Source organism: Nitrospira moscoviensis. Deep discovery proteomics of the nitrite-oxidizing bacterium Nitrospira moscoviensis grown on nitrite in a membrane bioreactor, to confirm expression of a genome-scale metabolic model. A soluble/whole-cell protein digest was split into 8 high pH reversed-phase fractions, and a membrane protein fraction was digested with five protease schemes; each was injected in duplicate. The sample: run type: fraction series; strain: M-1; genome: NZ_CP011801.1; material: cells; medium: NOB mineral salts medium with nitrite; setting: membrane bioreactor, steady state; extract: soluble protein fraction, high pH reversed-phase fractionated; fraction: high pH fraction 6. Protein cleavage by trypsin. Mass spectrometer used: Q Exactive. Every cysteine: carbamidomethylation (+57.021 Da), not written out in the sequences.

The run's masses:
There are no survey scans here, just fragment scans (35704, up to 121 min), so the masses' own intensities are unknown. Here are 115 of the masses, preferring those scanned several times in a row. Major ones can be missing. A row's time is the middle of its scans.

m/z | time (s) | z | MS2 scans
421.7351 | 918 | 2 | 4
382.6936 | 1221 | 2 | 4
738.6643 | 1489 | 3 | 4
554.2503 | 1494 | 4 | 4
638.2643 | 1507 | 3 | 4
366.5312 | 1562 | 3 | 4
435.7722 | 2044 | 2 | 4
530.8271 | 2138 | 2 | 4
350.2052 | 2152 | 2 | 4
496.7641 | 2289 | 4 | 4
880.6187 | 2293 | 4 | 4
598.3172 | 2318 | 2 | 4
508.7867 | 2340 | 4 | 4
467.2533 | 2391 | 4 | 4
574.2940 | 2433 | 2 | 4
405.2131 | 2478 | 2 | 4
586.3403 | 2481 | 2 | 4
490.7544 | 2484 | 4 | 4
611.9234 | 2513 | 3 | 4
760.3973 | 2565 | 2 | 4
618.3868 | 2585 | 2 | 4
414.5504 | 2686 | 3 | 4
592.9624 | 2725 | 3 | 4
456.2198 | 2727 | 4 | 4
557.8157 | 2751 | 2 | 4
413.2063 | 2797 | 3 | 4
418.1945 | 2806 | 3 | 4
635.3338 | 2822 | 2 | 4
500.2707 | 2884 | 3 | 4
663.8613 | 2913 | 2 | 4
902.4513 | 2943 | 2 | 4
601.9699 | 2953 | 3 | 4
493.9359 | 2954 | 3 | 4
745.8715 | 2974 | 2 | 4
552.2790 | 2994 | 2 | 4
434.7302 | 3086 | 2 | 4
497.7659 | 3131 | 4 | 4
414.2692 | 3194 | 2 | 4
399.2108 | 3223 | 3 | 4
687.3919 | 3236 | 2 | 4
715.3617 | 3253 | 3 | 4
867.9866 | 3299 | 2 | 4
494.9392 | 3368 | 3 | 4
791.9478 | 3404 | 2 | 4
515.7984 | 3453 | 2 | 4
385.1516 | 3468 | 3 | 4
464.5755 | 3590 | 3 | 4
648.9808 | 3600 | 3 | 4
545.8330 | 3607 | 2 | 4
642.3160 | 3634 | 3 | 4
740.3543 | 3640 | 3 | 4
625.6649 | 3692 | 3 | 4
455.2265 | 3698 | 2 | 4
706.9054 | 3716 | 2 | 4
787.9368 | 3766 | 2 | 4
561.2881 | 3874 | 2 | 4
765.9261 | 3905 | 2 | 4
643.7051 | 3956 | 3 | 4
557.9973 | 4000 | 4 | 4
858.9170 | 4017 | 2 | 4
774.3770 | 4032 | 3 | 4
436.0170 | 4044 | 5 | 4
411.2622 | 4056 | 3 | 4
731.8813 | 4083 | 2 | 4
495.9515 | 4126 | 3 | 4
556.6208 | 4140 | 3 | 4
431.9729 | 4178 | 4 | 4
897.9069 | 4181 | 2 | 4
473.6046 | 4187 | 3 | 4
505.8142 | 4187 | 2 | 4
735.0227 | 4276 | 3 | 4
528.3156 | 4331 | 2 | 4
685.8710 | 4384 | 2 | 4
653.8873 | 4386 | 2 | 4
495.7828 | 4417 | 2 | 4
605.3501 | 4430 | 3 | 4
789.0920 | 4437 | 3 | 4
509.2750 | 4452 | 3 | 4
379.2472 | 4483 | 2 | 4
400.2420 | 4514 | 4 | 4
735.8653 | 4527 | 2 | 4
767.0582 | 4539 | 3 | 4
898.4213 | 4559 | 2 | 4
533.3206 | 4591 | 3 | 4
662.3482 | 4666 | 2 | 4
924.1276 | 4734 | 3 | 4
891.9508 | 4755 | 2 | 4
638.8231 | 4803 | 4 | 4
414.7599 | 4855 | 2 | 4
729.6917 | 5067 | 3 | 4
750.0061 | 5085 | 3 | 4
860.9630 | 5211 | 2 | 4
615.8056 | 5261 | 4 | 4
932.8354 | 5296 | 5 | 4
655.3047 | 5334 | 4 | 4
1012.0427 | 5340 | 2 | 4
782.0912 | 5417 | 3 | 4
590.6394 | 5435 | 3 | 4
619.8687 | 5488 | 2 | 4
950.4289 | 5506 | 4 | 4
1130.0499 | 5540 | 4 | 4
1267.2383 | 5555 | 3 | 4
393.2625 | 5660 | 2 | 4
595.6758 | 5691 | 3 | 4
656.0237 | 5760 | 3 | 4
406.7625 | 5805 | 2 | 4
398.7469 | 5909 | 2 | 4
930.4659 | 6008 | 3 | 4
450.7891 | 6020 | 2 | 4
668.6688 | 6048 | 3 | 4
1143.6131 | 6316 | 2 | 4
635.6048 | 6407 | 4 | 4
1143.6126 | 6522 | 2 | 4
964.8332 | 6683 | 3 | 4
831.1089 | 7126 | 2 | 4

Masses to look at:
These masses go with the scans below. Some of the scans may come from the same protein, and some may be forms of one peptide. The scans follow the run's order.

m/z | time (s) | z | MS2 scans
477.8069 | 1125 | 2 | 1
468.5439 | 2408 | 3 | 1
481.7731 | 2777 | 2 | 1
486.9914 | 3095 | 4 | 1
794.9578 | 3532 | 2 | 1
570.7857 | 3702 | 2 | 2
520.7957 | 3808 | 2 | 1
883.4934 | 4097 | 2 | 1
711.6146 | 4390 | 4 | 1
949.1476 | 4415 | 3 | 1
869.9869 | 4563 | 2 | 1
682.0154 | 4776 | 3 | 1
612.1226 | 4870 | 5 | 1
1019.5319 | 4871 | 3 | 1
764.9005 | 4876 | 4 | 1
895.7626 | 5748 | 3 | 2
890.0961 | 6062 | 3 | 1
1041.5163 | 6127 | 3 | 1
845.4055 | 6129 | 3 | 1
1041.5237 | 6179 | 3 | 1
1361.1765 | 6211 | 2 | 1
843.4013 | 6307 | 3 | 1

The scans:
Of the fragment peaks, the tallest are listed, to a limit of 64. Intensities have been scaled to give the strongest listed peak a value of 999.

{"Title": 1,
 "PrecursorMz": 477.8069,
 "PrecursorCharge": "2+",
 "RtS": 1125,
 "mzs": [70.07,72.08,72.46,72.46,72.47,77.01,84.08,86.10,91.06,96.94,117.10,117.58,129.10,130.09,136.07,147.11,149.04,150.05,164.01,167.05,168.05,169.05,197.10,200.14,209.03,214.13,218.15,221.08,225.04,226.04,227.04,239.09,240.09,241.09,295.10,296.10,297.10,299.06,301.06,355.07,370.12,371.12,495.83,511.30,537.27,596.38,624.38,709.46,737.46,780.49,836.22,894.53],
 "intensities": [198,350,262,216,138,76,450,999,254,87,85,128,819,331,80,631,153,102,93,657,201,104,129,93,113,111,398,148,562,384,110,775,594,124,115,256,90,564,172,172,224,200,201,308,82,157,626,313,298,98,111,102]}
Candidate peptides: {"GRPTVILAK": 0.50, "GRPTVLLAK": 0.50}
The sequence fits with Ile and with Leu.
Peak assignments (top candidate):
86.10: Imm-L/I
129.10: y1-H2O
147.11: y1
624.38: b6
84.08: Imm-K-NH3
218.15: y2
72.08: Imm-V
130.09: y1-NH3
709.46: a7
511.30: b5
737.46: b7
70.07: Imm-P
596.38: a6
197.10: b2-NH3
214.13: b2
200.14: y2-H2O

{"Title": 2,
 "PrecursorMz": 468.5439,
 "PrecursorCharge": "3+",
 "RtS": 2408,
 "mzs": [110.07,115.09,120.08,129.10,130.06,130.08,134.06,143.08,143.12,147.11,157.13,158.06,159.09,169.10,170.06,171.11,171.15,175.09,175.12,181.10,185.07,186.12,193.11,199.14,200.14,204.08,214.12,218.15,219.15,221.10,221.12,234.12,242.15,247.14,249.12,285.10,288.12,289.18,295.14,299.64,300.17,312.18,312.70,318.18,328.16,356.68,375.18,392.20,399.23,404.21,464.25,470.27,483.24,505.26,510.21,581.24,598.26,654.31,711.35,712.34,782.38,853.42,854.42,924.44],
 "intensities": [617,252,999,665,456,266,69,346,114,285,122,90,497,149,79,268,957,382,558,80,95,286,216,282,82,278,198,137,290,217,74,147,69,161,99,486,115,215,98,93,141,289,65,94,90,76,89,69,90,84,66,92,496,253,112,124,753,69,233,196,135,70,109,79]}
Candidate peptides: no confident match

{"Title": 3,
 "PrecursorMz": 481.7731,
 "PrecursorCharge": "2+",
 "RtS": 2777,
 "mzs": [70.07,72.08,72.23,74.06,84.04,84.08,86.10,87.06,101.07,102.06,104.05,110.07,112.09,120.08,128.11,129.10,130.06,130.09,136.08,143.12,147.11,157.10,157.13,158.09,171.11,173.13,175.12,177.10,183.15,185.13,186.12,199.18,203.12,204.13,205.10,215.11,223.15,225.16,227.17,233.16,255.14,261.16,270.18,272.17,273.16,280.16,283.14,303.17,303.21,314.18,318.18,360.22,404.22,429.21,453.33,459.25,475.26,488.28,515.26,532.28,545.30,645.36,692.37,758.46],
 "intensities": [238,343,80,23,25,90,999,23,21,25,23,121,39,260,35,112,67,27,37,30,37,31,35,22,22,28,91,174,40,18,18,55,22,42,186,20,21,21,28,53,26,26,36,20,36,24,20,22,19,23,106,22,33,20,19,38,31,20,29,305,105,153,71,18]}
Candidate peptides: {"GFLLGATAGR": 0.99}
Peak assignments:
86.10: Imm-L/I
532.28: y6
120.08: Imm-F
205.10: b2
177.10: a2
645.36: y7
318.18: b3
175.12: y1
199.18: internal-LL-CO
112.09: Imm-R-NH3
404.22: y4
475.26: y5
143.12: internal-LG-CO
227.17: internal-LL
314.18: y7-H2O(2+)
74.06: Imm-T
171.11: internal-LG
303.17: y3
158.09: y1-NH3
215.11: y2-NH3
758.46: y8

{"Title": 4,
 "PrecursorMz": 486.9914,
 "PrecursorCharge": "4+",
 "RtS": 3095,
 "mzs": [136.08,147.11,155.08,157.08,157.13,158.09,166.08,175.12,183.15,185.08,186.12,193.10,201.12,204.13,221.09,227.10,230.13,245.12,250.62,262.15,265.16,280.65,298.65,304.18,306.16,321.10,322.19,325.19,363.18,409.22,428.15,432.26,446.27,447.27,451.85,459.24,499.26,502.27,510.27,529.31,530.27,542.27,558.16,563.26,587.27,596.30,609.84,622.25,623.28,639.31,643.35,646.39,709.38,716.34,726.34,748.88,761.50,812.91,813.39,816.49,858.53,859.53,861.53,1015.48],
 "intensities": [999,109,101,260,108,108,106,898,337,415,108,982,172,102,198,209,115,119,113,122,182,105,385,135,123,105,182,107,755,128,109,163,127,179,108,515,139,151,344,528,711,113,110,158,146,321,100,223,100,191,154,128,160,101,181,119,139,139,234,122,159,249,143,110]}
Candidate peptides: {"GYVEGRFPEEALHHFR via the M+1 peak": 0.99}
Peak assignments:
136.08: Imm-Y
193.10: a2
175.12: y1
530.27: internal-RFPE
459.24: y3
298.65: y4(2+)
596.30: y4
221.09: b2
322.19: y2
709.38: y5
812.91: y13(2+)
499.26: y12(3+)
304.18: y2-H2O
230.13: y3(2+)
542.27: y13(3+)
158.09: y1-NH3

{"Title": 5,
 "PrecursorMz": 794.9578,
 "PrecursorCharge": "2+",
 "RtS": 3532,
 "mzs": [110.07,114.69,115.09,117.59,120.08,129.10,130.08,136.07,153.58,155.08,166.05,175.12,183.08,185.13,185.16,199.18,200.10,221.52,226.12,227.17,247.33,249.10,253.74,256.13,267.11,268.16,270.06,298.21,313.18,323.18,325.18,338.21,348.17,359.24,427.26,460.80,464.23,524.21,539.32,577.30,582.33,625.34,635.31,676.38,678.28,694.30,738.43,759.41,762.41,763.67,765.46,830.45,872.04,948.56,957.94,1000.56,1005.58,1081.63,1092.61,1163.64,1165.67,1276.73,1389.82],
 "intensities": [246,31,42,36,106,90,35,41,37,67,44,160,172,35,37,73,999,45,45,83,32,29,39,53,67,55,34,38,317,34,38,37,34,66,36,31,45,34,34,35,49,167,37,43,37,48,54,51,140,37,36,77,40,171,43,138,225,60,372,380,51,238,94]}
Candidate peptides: {"AQILASGPLIHEALR": 0.99}
Peak assignments:
200.10: b2
1163.64: y11
1092.61: y10
313.18: b3
110.07: Imm-H
1276.73: y12
1005.58: y9
183.08: b2-NH3
948.56: y8
625.34: y5
175.12: y1
1389.82: y13
227.17: internal-IL
199.18: internal-IL-CO
155.08: internal-GP
267.11: internal-HE
359.24: y3
268.16: internal-GPL
738.43: b8
582.33: y11(2+)
298.21: internal-ILA
185.13: internal-LA
249.10: internal-HE-H2O

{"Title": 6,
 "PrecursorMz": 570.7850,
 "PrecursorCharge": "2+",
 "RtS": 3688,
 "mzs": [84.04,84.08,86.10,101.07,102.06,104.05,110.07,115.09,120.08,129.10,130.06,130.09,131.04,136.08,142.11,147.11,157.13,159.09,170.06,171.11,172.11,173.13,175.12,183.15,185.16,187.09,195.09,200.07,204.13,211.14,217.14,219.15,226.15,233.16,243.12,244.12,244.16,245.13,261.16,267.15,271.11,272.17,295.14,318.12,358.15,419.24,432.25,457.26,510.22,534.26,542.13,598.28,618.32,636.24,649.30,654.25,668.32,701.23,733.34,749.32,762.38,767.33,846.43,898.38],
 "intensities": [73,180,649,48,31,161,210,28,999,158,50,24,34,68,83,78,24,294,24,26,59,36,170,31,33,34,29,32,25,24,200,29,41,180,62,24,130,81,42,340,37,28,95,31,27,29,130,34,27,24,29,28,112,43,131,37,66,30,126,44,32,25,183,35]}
Candidate peptides: {"FFLDADASVR": 0.99}
Peak assignments:
120.08: Imm-F
86.10: Imm-L/I
267.15: a2
846.43: y8
233.16: internal-FL-CO
175.12: y1
432.25: y4
733.34: y7
618.32: y6
295.14: b2
261.16: internal-FL

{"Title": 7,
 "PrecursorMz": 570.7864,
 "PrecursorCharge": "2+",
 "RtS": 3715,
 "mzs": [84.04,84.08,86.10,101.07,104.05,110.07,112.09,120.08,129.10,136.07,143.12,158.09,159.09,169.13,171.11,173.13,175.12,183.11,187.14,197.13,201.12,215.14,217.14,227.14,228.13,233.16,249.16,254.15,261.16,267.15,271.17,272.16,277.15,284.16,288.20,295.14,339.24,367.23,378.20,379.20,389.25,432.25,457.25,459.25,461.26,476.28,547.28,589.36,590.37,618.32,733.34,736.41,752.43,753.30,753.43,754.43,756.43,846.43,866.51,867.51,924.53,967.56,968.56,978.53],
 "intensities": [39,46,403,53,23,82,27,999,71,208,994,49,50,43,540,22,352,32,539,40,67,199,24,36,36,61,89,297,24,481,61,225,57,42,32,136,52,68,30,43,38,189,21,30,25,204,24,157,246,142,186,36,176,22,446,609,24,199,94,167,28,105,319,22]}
Same precursor as scan 6 and at about the same time. The peaks in common include that scan's b2, y1, y4, y6, y7 and y8.
Candidate peptides: {"FFLDADASVR": 0.99}
Peak assignments:
120.08: Imm-F
267.15: a2
86.10: Imm-L/I
175.12: y1
846.43: y8
432.25: y4
733.34: y7
618.32: y6
295.14: b2
158.09: y1-NH3
112.09: Imm-R-NH3
547.28: y5

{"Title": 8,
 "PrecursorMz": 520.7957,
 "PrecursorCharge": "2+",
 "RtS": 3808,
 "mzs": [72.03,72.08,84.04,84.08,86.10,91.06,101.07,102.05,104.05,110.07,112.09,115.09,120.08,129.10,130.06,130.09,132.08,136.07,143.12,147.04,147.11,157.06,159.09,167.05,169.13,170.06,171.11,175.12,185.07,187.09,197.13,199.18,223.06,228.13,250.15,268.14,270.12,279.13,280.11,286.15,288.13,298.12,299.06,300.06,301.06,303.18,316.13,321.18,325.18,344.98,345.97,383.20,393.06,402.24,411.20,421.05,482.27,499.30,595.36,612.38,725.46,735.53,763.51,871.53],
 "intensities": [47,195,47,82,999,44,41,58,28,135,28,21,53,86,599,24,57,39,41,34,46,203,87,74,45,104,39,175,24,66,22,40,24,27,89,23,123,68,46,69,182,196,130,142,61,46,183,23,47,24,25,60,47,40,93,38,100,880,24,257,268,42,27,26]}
Candidate peptides: {"EWLLPVQR": 0.99}
Peak assignments:
86.10: Imm-L/I
499.30: y4
725.46: y6
612.38: y5
298.12: b2-H2O
72.08: Imm-V
316.13: b2
288.13: a2
175.12: y1
482.27: y4-NH3
411.20: b3-H2O
250.15: y4(2+)
159.09: Imm-W
286.15: y2-NH3
102.05: a1
325.18: internal-PVQ
84.04: Imm-E-H2O
303.18: y2
169.13: internal-PV-CO
101.07: Imm-Q
402.24: y3
112.09: Imm-R-NH3
228.13: internal-VQ
595.36: y5-NH3
197.13: internal-PV

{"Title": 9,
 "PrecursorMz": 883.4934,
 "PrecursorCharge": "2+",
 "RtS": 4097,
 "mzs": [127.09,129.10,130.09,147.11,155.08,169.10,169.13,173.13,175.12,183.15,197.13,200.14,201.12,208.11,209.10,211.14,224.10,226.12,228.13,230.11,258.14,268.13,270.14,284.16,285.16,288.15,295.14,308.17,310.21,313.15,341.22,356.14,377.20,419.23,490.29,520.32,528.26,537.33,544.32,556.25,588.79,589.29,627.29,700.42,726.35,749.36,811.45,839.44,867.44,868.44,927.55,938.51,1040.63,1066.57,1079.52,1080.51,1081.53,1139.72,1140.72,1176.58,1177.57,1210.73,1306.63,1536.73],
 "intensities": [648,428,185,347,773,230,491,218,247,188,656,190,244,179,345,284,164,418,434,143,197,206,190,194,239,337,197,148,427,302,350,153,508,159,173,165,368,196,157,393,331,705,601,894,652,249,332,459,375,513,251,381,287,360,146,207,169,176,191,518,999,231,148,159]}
Candidate peptides: {"SLSMHAVLVQPLLTEK": 0.99}
Peak assignments:
700.42: y6
726.35: b7
627.29: b6
377.20: y3
839.44: b8
129.10: y1-H2O
556.25: b5
938.51: b9
528.26: a5
1066.57: b10
341.22: internal-LVQ
147.11: y1
288.15: b3
811.45: y7-NH3
1040.63: y9
927.55: y8
201.12: b2
1210.73: y11
173.13: a2
258.14: y2-H2O
1140.72: y10 isotope
270.14: b3-H2O
130.09: y1-NH3
1139.72: y10
490.29: y4
356.14: internal-SMH
308.17: internal-HAV

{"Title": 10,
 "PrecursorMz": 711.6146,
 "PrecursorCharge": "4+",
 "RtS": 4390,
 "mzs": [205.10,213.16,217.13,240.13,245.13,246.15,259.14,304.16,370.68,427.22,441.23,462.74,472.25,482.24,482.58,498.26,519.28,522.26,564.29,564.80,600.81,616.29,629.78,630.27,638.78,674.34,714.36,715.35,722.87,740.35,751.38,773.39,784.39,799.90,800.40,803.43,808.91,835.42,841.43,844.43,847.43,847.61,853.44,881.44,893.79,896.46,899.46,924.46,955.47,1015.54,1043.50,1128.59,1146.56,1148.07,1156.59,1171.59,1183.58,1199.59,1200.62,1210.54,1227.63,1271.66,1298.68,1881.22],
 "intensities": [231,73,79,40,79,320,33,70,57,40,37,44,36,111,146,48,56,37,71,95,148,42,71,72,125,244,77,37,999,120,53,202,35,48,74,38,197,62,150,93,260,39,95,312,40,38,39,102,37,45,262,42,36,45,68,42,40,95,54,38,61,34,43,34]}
Candidate peptides: {"FGVPIRDEELAATPFYRPPAGSPEAR": 0.99}
Peak assignments:
722.87: y13(2+)
246.15: y2
881.44: y9
1043.50: b9
847.43: y23(3+)
674.34: y12(2+)
205.10: b2
773.39: y14(2+)
808.91: y15(2+)
600.81: y11(2+)
482.58: y13(3+) isotope
740.35: internal-PIRDEE
482.24: y13(3+)
844.43: y16(2+)
217.13: internal-PF-CO
245.13: internal-PF
714.36: y13-NH3(2+)
800.40: y15-NH3(2+)
564.29: internal-PFYR
304.16: b3
1156.59: b10
835.42: y16-H2O(2+)
1227.63: b11
519.28: y10(2+)
1200.62: y11
799.90: y15-H2O(2+)
1298.68: b12
616.29: y6
1183.58: y11-NH3
899.46: y25(3+)
896.46: b8-H2O
441.23: y9(2+)
522.26: b9(2+)
472.25: y4
784.39: y8

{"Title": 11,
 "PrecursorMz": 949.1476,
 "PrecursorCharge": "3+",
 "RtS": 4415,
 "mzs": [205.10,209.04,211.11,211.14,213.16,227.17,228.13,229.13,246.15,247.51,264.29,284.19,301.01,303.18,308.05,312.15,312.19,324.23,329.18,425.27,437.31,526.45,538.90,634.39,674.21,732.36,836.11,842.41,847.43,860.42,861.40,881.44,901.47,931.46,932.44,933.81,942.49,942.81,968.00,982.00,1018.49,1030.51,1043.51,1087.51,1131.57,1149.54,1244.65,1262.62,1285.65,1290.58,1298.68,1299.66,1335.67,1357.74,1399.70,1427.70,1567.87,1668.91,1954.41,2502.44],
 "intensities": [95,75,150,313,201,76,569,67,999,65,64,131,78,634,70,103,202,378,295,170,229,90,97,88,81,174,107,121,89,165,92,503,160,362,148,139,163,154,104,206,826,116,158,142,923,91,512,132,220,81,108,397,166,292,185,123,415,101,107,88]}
Candidate peptides: {"FGVPIRDEELAATPFYRPPAGSPEAR via the M+2 peak": 0.90}
Peak assignments:
246.15: y2
881.44: y9
1299.66: b24(2+)
982.00: b17(2+)
1399.70: b13
942.49: p-H2O(3+)
1043.51: b9
942.81: p-NH3(3+)
1087.51: y20(2+)
1427.70: y13-NH3
1030.51: b18(2+)
1298.68: b12
205.10: b2
847.43: y23(3+)
229.13: y2-NH3

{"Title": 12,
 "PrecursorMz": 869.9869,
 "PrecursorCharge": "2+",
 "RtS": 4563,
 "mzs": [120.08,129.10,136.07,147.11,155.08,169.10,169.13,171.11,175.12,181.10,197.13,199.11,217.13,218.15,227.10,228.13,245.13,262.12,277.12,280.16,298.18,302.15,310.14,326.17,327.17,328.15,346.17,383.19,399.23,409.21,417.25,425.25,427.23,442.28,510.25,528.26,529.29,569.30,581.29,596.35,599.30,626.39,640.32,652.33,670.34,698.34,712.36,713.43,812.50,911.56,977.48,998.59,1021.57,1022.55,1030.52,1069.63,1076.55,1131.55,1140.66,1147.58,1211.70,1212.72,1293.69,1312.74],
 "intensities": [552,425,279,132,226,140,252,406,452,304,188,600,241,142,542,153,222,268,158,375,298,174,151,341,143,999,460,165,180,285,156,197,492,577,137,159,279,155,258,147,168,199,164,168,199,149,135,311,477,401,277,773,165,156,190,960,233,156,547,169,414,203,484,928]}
Candidate peptides: {"TPEVTAAASVVSAIPAVR": 0.99}
Peak assignments:
328.15: b3
1069.63: y11
1312.74: y14
998.59: y10
199.11: b2
442.28: y4
1140.66: y12
227.10: internal-PE
812.50: y8
175.12: y1
1211.70: y13
171.11: a2
911.56: y9
326.17: internal-PEV
713.43: y7
181.10: b2-H2O
409.21: b4-H2O
581.29: b6-H2O
670.34: b7
626.39: y6
425.25: y4-NH3
599.30: b6
652.33: b7-H2O
528.26: b5
310.14: b3-H2O
169.10: internal-PA
510.25: b5-H2O

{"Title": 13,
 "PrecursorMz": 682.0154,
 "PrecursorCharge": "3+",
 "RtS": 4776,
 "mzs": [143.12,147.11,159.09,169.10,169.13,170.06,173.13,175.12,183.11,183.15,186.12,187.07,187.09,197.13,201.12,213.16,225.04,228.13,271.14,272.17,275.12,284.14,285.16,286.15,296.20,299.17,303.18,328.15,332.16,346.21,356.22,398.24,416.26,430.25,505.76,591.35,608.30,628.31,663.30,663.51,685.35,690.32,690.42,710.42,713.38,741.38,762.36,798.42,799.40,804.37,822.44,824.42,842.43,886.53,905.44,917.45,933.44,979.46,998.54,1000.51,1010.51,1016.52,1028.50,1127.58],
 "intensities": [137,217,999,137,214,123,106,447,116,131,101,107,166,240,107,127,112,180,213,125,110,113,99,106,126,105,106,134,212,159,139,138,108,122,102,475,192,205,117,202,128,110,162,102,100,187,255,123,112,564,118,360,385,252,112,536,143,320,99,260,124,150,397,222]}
Candidate peptides: {"ERLDNLTWVINCNLQR": 0.99}
Peak assignments:
159.09: Imm-W
804.37: y6
917.45: y7
175.12: y1
1028.50: b8
842.43: b7
824.42: b7-H2O
1000.51: a8
1127.58: b9
628.31: b5
741.38: b6
228.13: internal-NL
1016.52: y8
213.16: internal-VI
1010.51: b8-H2O
690.32: y5
416.26: y3
303.18: y2
286.15: b2
505.76: b8-H2O(2+)
713.38: a6

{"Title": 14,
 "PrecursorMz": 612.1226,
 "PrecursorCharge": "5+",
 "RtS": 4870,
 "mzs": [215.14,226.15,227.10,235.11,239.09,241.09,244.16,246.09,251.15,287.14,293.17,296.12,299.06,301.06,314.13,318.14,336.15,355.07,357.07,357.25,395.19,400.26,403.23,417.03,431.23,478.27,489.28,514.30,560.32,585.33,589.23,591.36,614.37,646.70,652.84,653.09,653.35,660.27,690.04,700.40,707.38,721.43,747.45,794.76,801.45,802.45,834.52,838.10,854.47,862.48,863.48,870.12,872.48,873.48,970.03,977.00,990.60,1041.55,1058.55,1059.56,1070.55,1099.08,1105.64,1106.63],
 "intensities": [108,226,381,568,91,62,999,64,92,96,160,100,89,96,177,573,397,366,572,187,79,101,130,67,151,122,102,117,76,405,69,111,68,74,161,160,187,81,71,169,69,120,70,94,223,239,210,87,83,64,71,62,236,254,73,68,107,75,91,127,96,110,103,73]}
Candidate peptides: {"SFTLPESVEEGGVKAEYKDGVLNLHLPK": 0.90}
Peak assignments:
244.16: y2
318.14: b3-H2O
235.11: b2
336.15: b3
226.15: y2-H2O
834.52: y7
357.25: y3
314.13: internal-PES
431.23: b4-H2O
478.27: internal-LNLH
721.43: y6
990.60: y9
1105.64: y10
296.12: internal-PES-H2O
794.76: y22(3+)
854.47: y15-NH3(2+)
646.70: y18(3+)
870.12: y24(3+)

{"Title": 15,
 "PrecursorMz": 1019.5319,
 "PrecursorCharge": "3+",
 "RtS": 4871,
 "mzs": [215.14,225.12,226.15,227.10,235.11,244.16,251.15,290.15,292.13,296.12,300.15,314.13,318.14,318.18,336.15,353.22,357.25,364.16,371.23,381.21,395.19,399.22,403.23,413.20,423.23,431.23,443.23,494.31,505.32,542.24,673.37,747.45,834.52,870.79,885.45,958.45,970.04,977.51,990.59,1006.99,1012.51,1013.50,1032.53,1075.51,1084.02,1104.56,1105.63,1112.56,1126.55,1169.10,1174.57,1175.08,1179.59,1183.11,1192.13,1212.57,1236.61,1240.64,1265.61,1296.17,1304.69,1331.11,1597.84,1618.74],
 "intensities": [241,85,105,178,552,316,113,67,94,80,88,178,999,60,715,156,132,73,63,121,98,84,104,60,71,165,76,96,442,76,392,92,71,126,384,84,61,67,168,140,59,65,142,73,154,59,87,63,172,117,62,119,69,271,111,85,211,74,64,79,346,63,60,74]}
The same neutral mass as scan 14, in a different charge state and at about the same time. Recurring here: that scan's b2, b3, y2, y3, y7, y9 and y10.
Candidate peptides: {"SFTLPESVEEGGVKAEYKDGVLNLHLPK": 0.90}
Peak assignments:
318.14: b3-H2O
336.15: b3
235.11: b2
1304.69: y24(2+)
244.16: y2
1183.11: y22-NH3(2+)
215.14: internal-TL
227.10: internal-PE
314.13: internal-PES
990.59: y9
431.23: b4-H2O
357.25: y3
251.15: internal-LH
226.15: y2-H2O
494.31: y4
1105.63: y10
296.12: internal-PES-H2O
1296.17: y24-NH3(2+)
542.24: internal-PESVE
834.52: y7
413.20: internal-PESV
Apparently also in the isolation window: EIGVMPEHPGPPPENNQGFFPDHLFTR (3+, m/z 1020.48): b3 300.15, b4 399.22, y3 423.23, y5 673.37, y7 885.45, y9 1179.59, y10 1236.61

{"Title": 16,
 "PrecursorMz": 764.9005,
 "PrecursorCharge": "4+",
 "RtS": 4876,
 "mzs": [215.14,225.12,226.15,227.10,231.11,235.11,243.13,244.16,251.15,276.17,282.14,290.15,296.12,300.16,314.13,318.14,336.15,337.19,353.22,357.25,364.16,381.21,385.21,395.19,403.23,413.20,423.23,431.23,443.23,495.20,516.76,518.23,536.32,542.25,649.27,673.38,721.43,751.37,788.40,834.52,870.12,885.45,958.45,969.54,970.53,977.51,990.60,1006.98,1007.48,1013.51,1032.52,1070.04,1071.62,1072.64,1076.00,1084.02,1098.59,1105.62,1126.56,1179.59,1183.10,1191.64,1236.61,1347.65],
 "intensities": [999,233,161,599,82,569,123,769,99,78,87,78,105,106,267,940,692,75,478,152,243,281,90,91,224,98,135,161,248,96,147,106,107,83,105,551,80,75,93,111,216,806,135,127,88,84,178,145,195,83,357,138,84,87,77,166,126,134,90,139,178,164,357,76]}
The same neutral mass as scan 15, at another charge and at about the same time. The peaks in common include that scan's b2, b3, y2, y3, y7, y9 and y10.
Candidate peptides: {"SFTLPESVEEGGVKAEYKDGVLNLHLPK": 0.90}
Peak assignments:
318.14: b3-H2O
244.16: y2
336.15: b3
235.11: b2
314.13: internal-PES
870.12: y24(3+)
990.60: y9
1191.64: y22(2+)
431.23: b4-H2O
226.15: y2-H2O
357.25: y3
1105.62: y10
969.54: y18(2+)
1098.59: y20(2+)
834.52: y7
296.12: internal-PES-H2O
413.20: internal-PESV
385.21: internal-DGVL
721.43: y6
Apparently also in the isolation window: EIGVMPEHPGPPPENNQGFFPDHLFTR (4+, m/z 765.61): b2 243.13, y2 276.17, y3 423.23, y4 536.32, y5 673.38, y6 788.40, y7 885.45, y8 1032.52, y9 1179.59, y10 1236.61

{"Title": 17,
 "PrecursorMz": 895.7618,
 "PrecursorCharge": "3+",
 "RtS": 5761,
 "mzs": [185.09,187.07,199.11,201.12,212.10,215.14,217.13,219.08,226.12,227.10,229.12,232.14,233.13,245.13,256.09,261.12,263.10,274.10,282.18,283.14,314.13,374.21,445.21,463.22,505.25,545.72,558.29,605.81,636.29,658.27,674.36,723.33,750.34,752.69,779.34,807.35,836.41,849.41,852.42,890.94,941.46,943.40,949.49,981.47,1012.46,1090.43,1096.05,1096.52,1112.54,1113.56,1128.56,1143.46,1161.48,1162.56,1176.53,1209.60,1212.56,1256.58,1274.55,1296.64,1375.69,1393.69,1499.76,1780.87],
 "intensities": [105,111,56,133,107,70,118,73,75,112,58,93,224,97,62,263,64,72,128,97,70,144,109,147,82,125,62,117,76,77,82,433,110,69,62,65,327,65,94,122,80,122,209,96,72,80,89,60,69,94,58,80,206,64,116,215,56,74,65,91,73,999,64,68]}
Candidate peptides: {"VTVEPM[Oxidation]ETPALDQFKEFLEGSSGR via the M+2 peak": 0.90}
Peak assignments:
463.22: y5
201.12: b2
282.18: b3-H2O
890.94: y16(2+)
445.21: y5-H2O
981.47: y9
852.42: y8
232.14: y2
941.46: y17(2+)
1780.87: y16

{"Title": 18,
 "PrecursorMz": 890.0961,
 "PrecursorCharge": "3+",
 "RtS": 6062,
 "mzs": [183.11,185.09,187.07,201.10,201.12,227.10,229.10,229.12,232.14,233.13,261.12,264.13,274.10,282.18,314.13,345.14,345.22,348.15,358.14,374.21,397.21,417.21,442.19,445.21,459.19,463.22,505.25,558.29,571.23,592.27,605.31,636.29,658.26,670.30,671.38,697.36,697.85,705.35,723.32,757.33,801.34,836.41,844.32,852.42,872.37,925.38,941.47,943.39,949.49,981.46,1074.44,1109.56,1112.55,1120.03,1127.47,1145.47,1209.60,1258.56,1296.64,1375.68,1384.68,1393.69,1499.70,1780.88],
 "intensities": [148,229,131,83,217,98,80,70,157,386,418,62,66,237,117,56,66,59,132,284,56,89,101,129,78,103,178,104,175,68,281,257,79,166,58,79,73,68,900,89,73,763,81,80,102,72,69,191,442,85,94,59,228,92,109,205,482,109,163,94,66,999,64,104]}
Candidate peptides: {"VTVEPMETPALDQFKEFLEGSSGR via the M+1 peak": 0.99}
Peak assignments:
282.18: b3-H2O
201.12: b2
232.14: y2
183.11: b2-H2O
358.14: internal-EPM
1780.88: y16
463.22: y5
1120.03: y20(2+)
981.46: y9
852.42: y8
459.19: internal-PMET
941.47: y17(2+)
705.35: y7
592.27: y6
274.10: internal-EGS
1384.68: y12
1499.70: y13
1109.56: y10
397.21: internal-PALD

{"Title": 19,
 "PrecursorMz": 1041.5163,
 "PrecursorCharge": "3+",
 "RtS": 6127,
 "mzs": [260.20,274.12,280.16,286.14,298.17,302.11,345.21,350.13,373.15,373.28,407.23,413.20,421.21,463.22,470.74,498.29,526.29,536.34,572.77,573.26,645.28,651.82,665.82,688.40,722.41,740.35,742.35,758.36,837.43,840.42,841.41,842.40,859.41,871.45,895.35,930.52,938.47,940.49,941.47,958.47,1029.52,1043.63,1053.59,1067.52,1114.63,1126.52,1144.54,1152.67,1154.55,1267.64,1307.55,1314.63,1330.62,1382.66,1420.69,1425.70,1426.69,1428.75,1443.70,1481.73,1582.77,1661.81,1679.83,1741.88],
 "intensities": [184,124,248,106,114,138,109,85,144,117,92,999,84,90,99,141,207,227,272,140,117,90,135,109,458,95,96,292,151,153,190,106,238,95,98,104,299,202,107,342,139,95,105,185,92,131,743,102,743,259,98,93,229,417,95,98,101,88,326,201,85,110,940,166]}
Candidate peptides: {"TN[Deamidated]GKENLTVADWIPTVDISETDGEYLIK": 0.90, "TNGKEN[Deamidated]LTVADWIPTVDISETDGEYLIK": 0.05}
The peaks do not settle the modification site.
Peak assignments (top candidate):
413.20: internal-PTVD
1679.83: y15
1144.54: b11
1154.55: y10
722.41: y6
1382.66: y12
958.47: b9
1443.70: b13
938.47: y8
758.36: b7
572.77: b11(2+)
1267.64: y11
280.16: internal-PTV-H2O
859.41: b8
1330.62: b12
536.34: y4
526.29: internal-PTVDI
1481.73: y13
841.41: b8-H2O
1067.52: y9
260.20: y2
840.42: y15(2+)
837.43: y7
373.15: internal-ADW
1029.52: b10
302.11: internal-DW
665.82: b12(2+)
1126.52: b11-H2O
274.12: internal-DW-CO
645.28: b6
373.28: y3
298.17: internal-PTV
1661.81: y15-H2O
286.14: internal-VAD
1426.69: b13-NH3
470.74: b9-H2O(2+)
1425.70: b13-H2O
740.35: b7-H2O
463.22: internal-GEYL
350.13: internal-GEY
1582.77: y14
421.21: b8-H2O(2+)

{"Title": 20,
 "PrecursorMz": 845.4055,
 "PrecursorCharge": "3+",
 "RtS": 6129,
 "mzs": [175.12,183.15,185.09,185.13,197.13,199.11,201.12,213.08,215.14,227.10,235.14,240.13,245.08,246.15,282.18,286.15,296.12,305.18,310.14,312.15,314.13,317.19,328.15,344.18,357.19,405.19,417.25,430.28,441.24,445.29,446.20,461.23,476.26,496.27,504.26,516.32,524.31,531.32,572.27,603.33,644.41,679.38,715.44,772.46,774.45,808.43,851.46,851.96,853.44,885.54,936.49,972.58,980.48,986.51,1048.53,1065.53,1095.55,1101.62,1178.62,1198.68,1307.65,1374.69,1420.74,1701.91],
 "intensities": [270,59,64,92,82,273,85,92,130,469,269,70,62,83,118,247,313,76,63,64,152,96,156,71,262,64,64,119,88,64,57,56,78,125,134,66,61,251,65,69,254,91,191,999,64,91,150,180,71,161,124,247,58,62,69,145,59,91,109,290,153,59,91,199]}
Candidate peptides: {"VWAFVGDGEMDEPESLGALTLAAR": 0.99}
Peak assignments:
772.46: y8
227.10: internal-EP
296.12: internal-PES-H2O
1198.68: y12
199.11: internal-EP-CO
175.12: y1
357.19: b3
644.41: y6
531.32: y5
286.15: b2
972.58: y10
715.44: y7
885.54: y9
314.13: internal-PES
504.26: b4
215.14: internal-LT
430.28: y4
317.19: y3
185.13: internal-AL
1101.62: y11
201.12: internal-SL
246.15: y2
197.13: internal-LT-H2O
476.26: a4
603.33: b5
405.19: internal-WAF
245.08: internal-DE

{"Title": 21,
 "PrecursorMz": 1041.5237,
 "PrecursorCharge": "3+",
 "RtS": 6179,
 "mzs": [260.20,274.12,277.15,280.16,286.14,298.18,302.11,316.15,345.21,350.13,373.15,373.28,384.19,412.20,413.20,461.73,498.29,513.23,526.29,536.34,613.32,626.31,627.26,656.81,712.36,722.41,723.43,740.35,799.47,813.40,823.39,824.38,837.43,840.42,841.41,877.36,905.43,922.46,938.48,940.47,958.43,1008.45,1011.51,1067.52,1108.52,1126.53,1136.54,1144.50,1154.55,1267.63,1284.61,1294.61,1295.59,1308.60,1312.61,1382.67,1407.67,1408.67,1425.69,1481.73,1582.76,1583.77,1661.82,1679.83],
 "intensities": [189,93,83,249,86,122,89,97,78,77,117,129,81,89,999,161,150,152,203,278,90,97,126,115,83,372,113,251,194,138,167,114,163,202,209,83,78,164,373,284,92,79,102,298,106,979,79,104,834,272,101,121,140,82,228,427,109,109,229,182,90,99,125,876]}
The same precursor as scan 19. Shared peaks include that scan's y8, y9, y10, y11, y12, y13, y15 and y15(2+).
Candidate peptides: {"TN[Deamidated]GKENLTVADWIPTVDISETDGEYLIK": 0.90}
Peak assignments:
413.20: internal-PTVD
1126.53: b11-H2O
1679.83: y15
1154.55: y10
1382.67: y12
938.48: y8
722.41: y6
1067.52: y9
940.47: b9-H2O
536.34: y4
1267.63: y11
740.35: b7-H2O
280.16: internal-PTV-H2O
1425.69: b13-H2O
1312.61: b12-H2O
841.41: b8-H2O
526.29: internal-PTVDI
840.42: y15(2+)
260.20: y2
1481.73: y13
837.43: y7
513.23: b5-H2O
373.28: y3
1661.82: y15-H2O
298.18: internal-PTV
373.15: internal-ADW
656.81: b12-H2O(2+)
1011.51: b10-H2O
316.15: internal-TVD
274.12: internal-DW-CO
613.32: internal-PTVDIS
302.11: internal-DW
286.14: internal-VAD
277.15: internal-YL
384.19: b4-H2O
1136.54: y10-H2O
350.13: internal-GEY

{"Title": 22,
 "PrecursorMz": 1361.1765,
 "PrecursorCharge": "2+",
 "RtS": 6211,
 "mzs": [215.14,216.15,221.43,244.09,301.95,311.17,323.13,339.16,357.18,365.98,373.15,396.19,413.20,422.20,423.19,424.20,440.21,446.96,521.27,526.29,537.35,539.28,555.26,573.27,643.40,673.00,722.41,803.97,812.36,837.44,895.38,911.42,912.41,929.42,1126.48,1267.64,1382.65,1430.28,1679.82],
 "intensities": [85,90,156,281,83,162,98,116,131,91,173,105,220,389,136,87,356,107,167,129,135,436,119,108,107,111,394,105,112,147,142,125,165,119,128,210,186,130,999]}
Relative to scan 19, this peptide measures about 401.19 Da lighter. Recurring here: that scan's y6, y7, y11, y12 and y15. Shifted by that mass: that scan's b6 to 244.09 (b2 here), b7 to 357.18 (b3 here).
Candidate peptides: {"ENLTVADWIPTVDISETDGEYLIK": 0.90}
Peak assignments:
1679.82: y15
539.28: b5-H2O
722.41: y6
440.21: b4-H2O
244.09: b2
413.20: internal-PTVD
1267.64: y11
1382.65: y12
373.15: internal-ADW
912.41: b8-NH3
837.44: y7
357.18: b3
911.42: b8-H2O
339.16: b3-H2O

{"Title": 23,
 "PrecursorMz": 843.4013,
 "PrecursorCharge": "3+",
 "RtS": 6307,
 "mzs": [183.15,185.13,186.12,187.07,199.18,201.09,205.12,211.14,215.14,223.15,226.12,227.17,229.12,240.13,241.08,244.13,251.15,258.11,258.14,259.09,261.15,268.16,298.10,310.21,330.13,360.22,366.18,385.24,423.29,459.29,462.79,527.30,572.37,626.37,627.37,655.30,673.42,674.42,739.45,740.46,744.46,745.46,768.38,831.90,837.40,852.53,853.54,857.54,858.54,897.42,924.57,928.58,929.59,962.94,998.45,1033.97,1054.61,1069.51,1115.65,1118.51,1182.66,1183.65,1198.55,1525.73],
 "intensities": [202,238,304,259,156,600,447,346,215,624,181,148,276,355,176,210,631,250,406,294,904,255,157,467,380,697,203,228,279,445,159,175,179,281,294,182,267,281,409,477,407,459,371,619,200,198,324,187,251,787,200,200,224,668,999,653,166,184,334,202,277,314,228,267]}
Candidate peptides: {"HIDTSTLSVDEVVEHMMAAVSAVS": 0.99}
Peak assignments:
998.45: b18(2+)
897.42: b16(2+)
962.94: b17(2+)
1033.97: b19(2+)
251.15: b2
223.15: a2
831.90: b15(2+)
205.12: y2
258.14: y3-H2O
768.38: b7
1525.73: b14
1198.55: b11
366.18: b3
837.40: y16(2+)
1069.51: b10
655.30: b6
Apparently also in the isolation window: MGKPLVIIAEEVEGEALATLVVNK (3+, m/z 841.80): y2 261.15, y3 360.22, y4 459.29, y5 572.37, b6 626.37, y6 673.42, b7 739.45, y7 744.46, b8 852.53, y8 857.54, y9 928.58

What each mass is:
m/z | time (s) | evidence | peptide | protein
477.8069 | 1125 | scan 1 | GRPTVILAK (I or L uncertain) | pdhA
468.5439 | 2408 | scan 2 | unassigned | -
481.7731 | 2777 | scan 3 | GFLLGATAGR | pdhA
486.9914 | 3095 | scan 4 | GYVEGRFPEEALHHFR via the M+1 peak | pdhA
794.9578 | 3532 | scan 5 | AQILASGPLIHEALR | pdhA
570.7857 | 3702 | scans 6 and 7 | FFLDADASVR | cmk
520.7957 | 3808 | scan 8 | EWLLPVQR | cmk
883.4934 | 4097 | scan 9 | SLSMHAVLVQPLLTEK | rplW
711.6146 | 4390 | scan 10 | FGVPIRDEELAATPFYRPPAGSPEAR | pdhA
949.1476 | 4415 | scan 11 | FGVPIRDEELAATPFYRPPAGSPEAR via the M+2 peak | pdhA
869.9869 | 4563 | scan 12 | TPEVTAAASVVSAIPAVR | cmk
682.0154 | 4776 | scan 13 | ERLDNLTWVINCNLQR | pdhA
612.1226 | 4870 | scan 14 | SFTLPESVEEGGVKAEYKDGVLNLHLPK | Heat shock protein, Hsp20 family (A0A0K2GC20)
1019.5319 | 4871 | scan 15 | SFTLPESVEEGGVKAEYKDGVLNLHLPK | Heat shock protein, Hsp20 family (A0A0K2GC20)
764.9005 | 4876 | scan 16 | SFTLPESVEEGGVKAEYKDGVLNLHLPK | Heat shock protein, Hsp20 family (A0A0K2GC20)
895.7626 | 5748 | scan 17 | VTVEPM[Oxidation]ETPALDQFKEFLEGSSGR via the M+2 peak | pdhA
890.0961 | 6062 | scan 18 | VTVEPMETPALDQFKEFLEGSSGR via the M+1 peak | pdhA
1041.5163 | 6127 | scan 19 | TN[Deamidated]GKENLTVADWIPTVDISETDGEYLIK (site uncertain) | Heat shock protein, Hsp20 family (A0A0K2GC20)
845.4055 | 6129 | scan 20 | VWAFVGDGEMDEPESLGALTLAAR | pdhA
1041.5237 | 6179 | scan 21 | TN[Deamidated]GKENLTVADWIPTVDISETDGEYLIK | Heat shock protein, Hsp20 family (A0A0K2GC20)
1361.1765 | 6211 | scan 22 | ENLTVADWIPTVDISETDGEYLIK | Heat shock protein, Hsp20 family (A0A0K2GC20)
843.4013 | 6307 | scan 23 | HIDTSTLSVDEVVEHMMAAVSAVS | cmk

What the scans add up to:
- Scans 1, 3, 4, 5, 10, 11, 13, 17, 18 and 20: 8 peptides of Pyruvate dehydrogenase E1 component (pdhA, A0A0K2GIK6). These scans cover residues 155-170, 229-268, 386-394, 429-454, 472-495, 626-635 and 731-745 of its 893 residues.
- Scans 6, 7, 8, 12 and 23: 4 peptides of Cytidylate kinase (cmk, A0A0K2G758). These scans cover residues 92-117, 144-153 and 200-223 of its 223 residues.
- Scans 14, 15, 16, 19, 21 and 22: 3 peptides of Heat shock protein, Hsp20 family (NITMOv2_2089, A0A0K2GC20). These scans cover residues 30-57 and 107-134 of its 148 residues.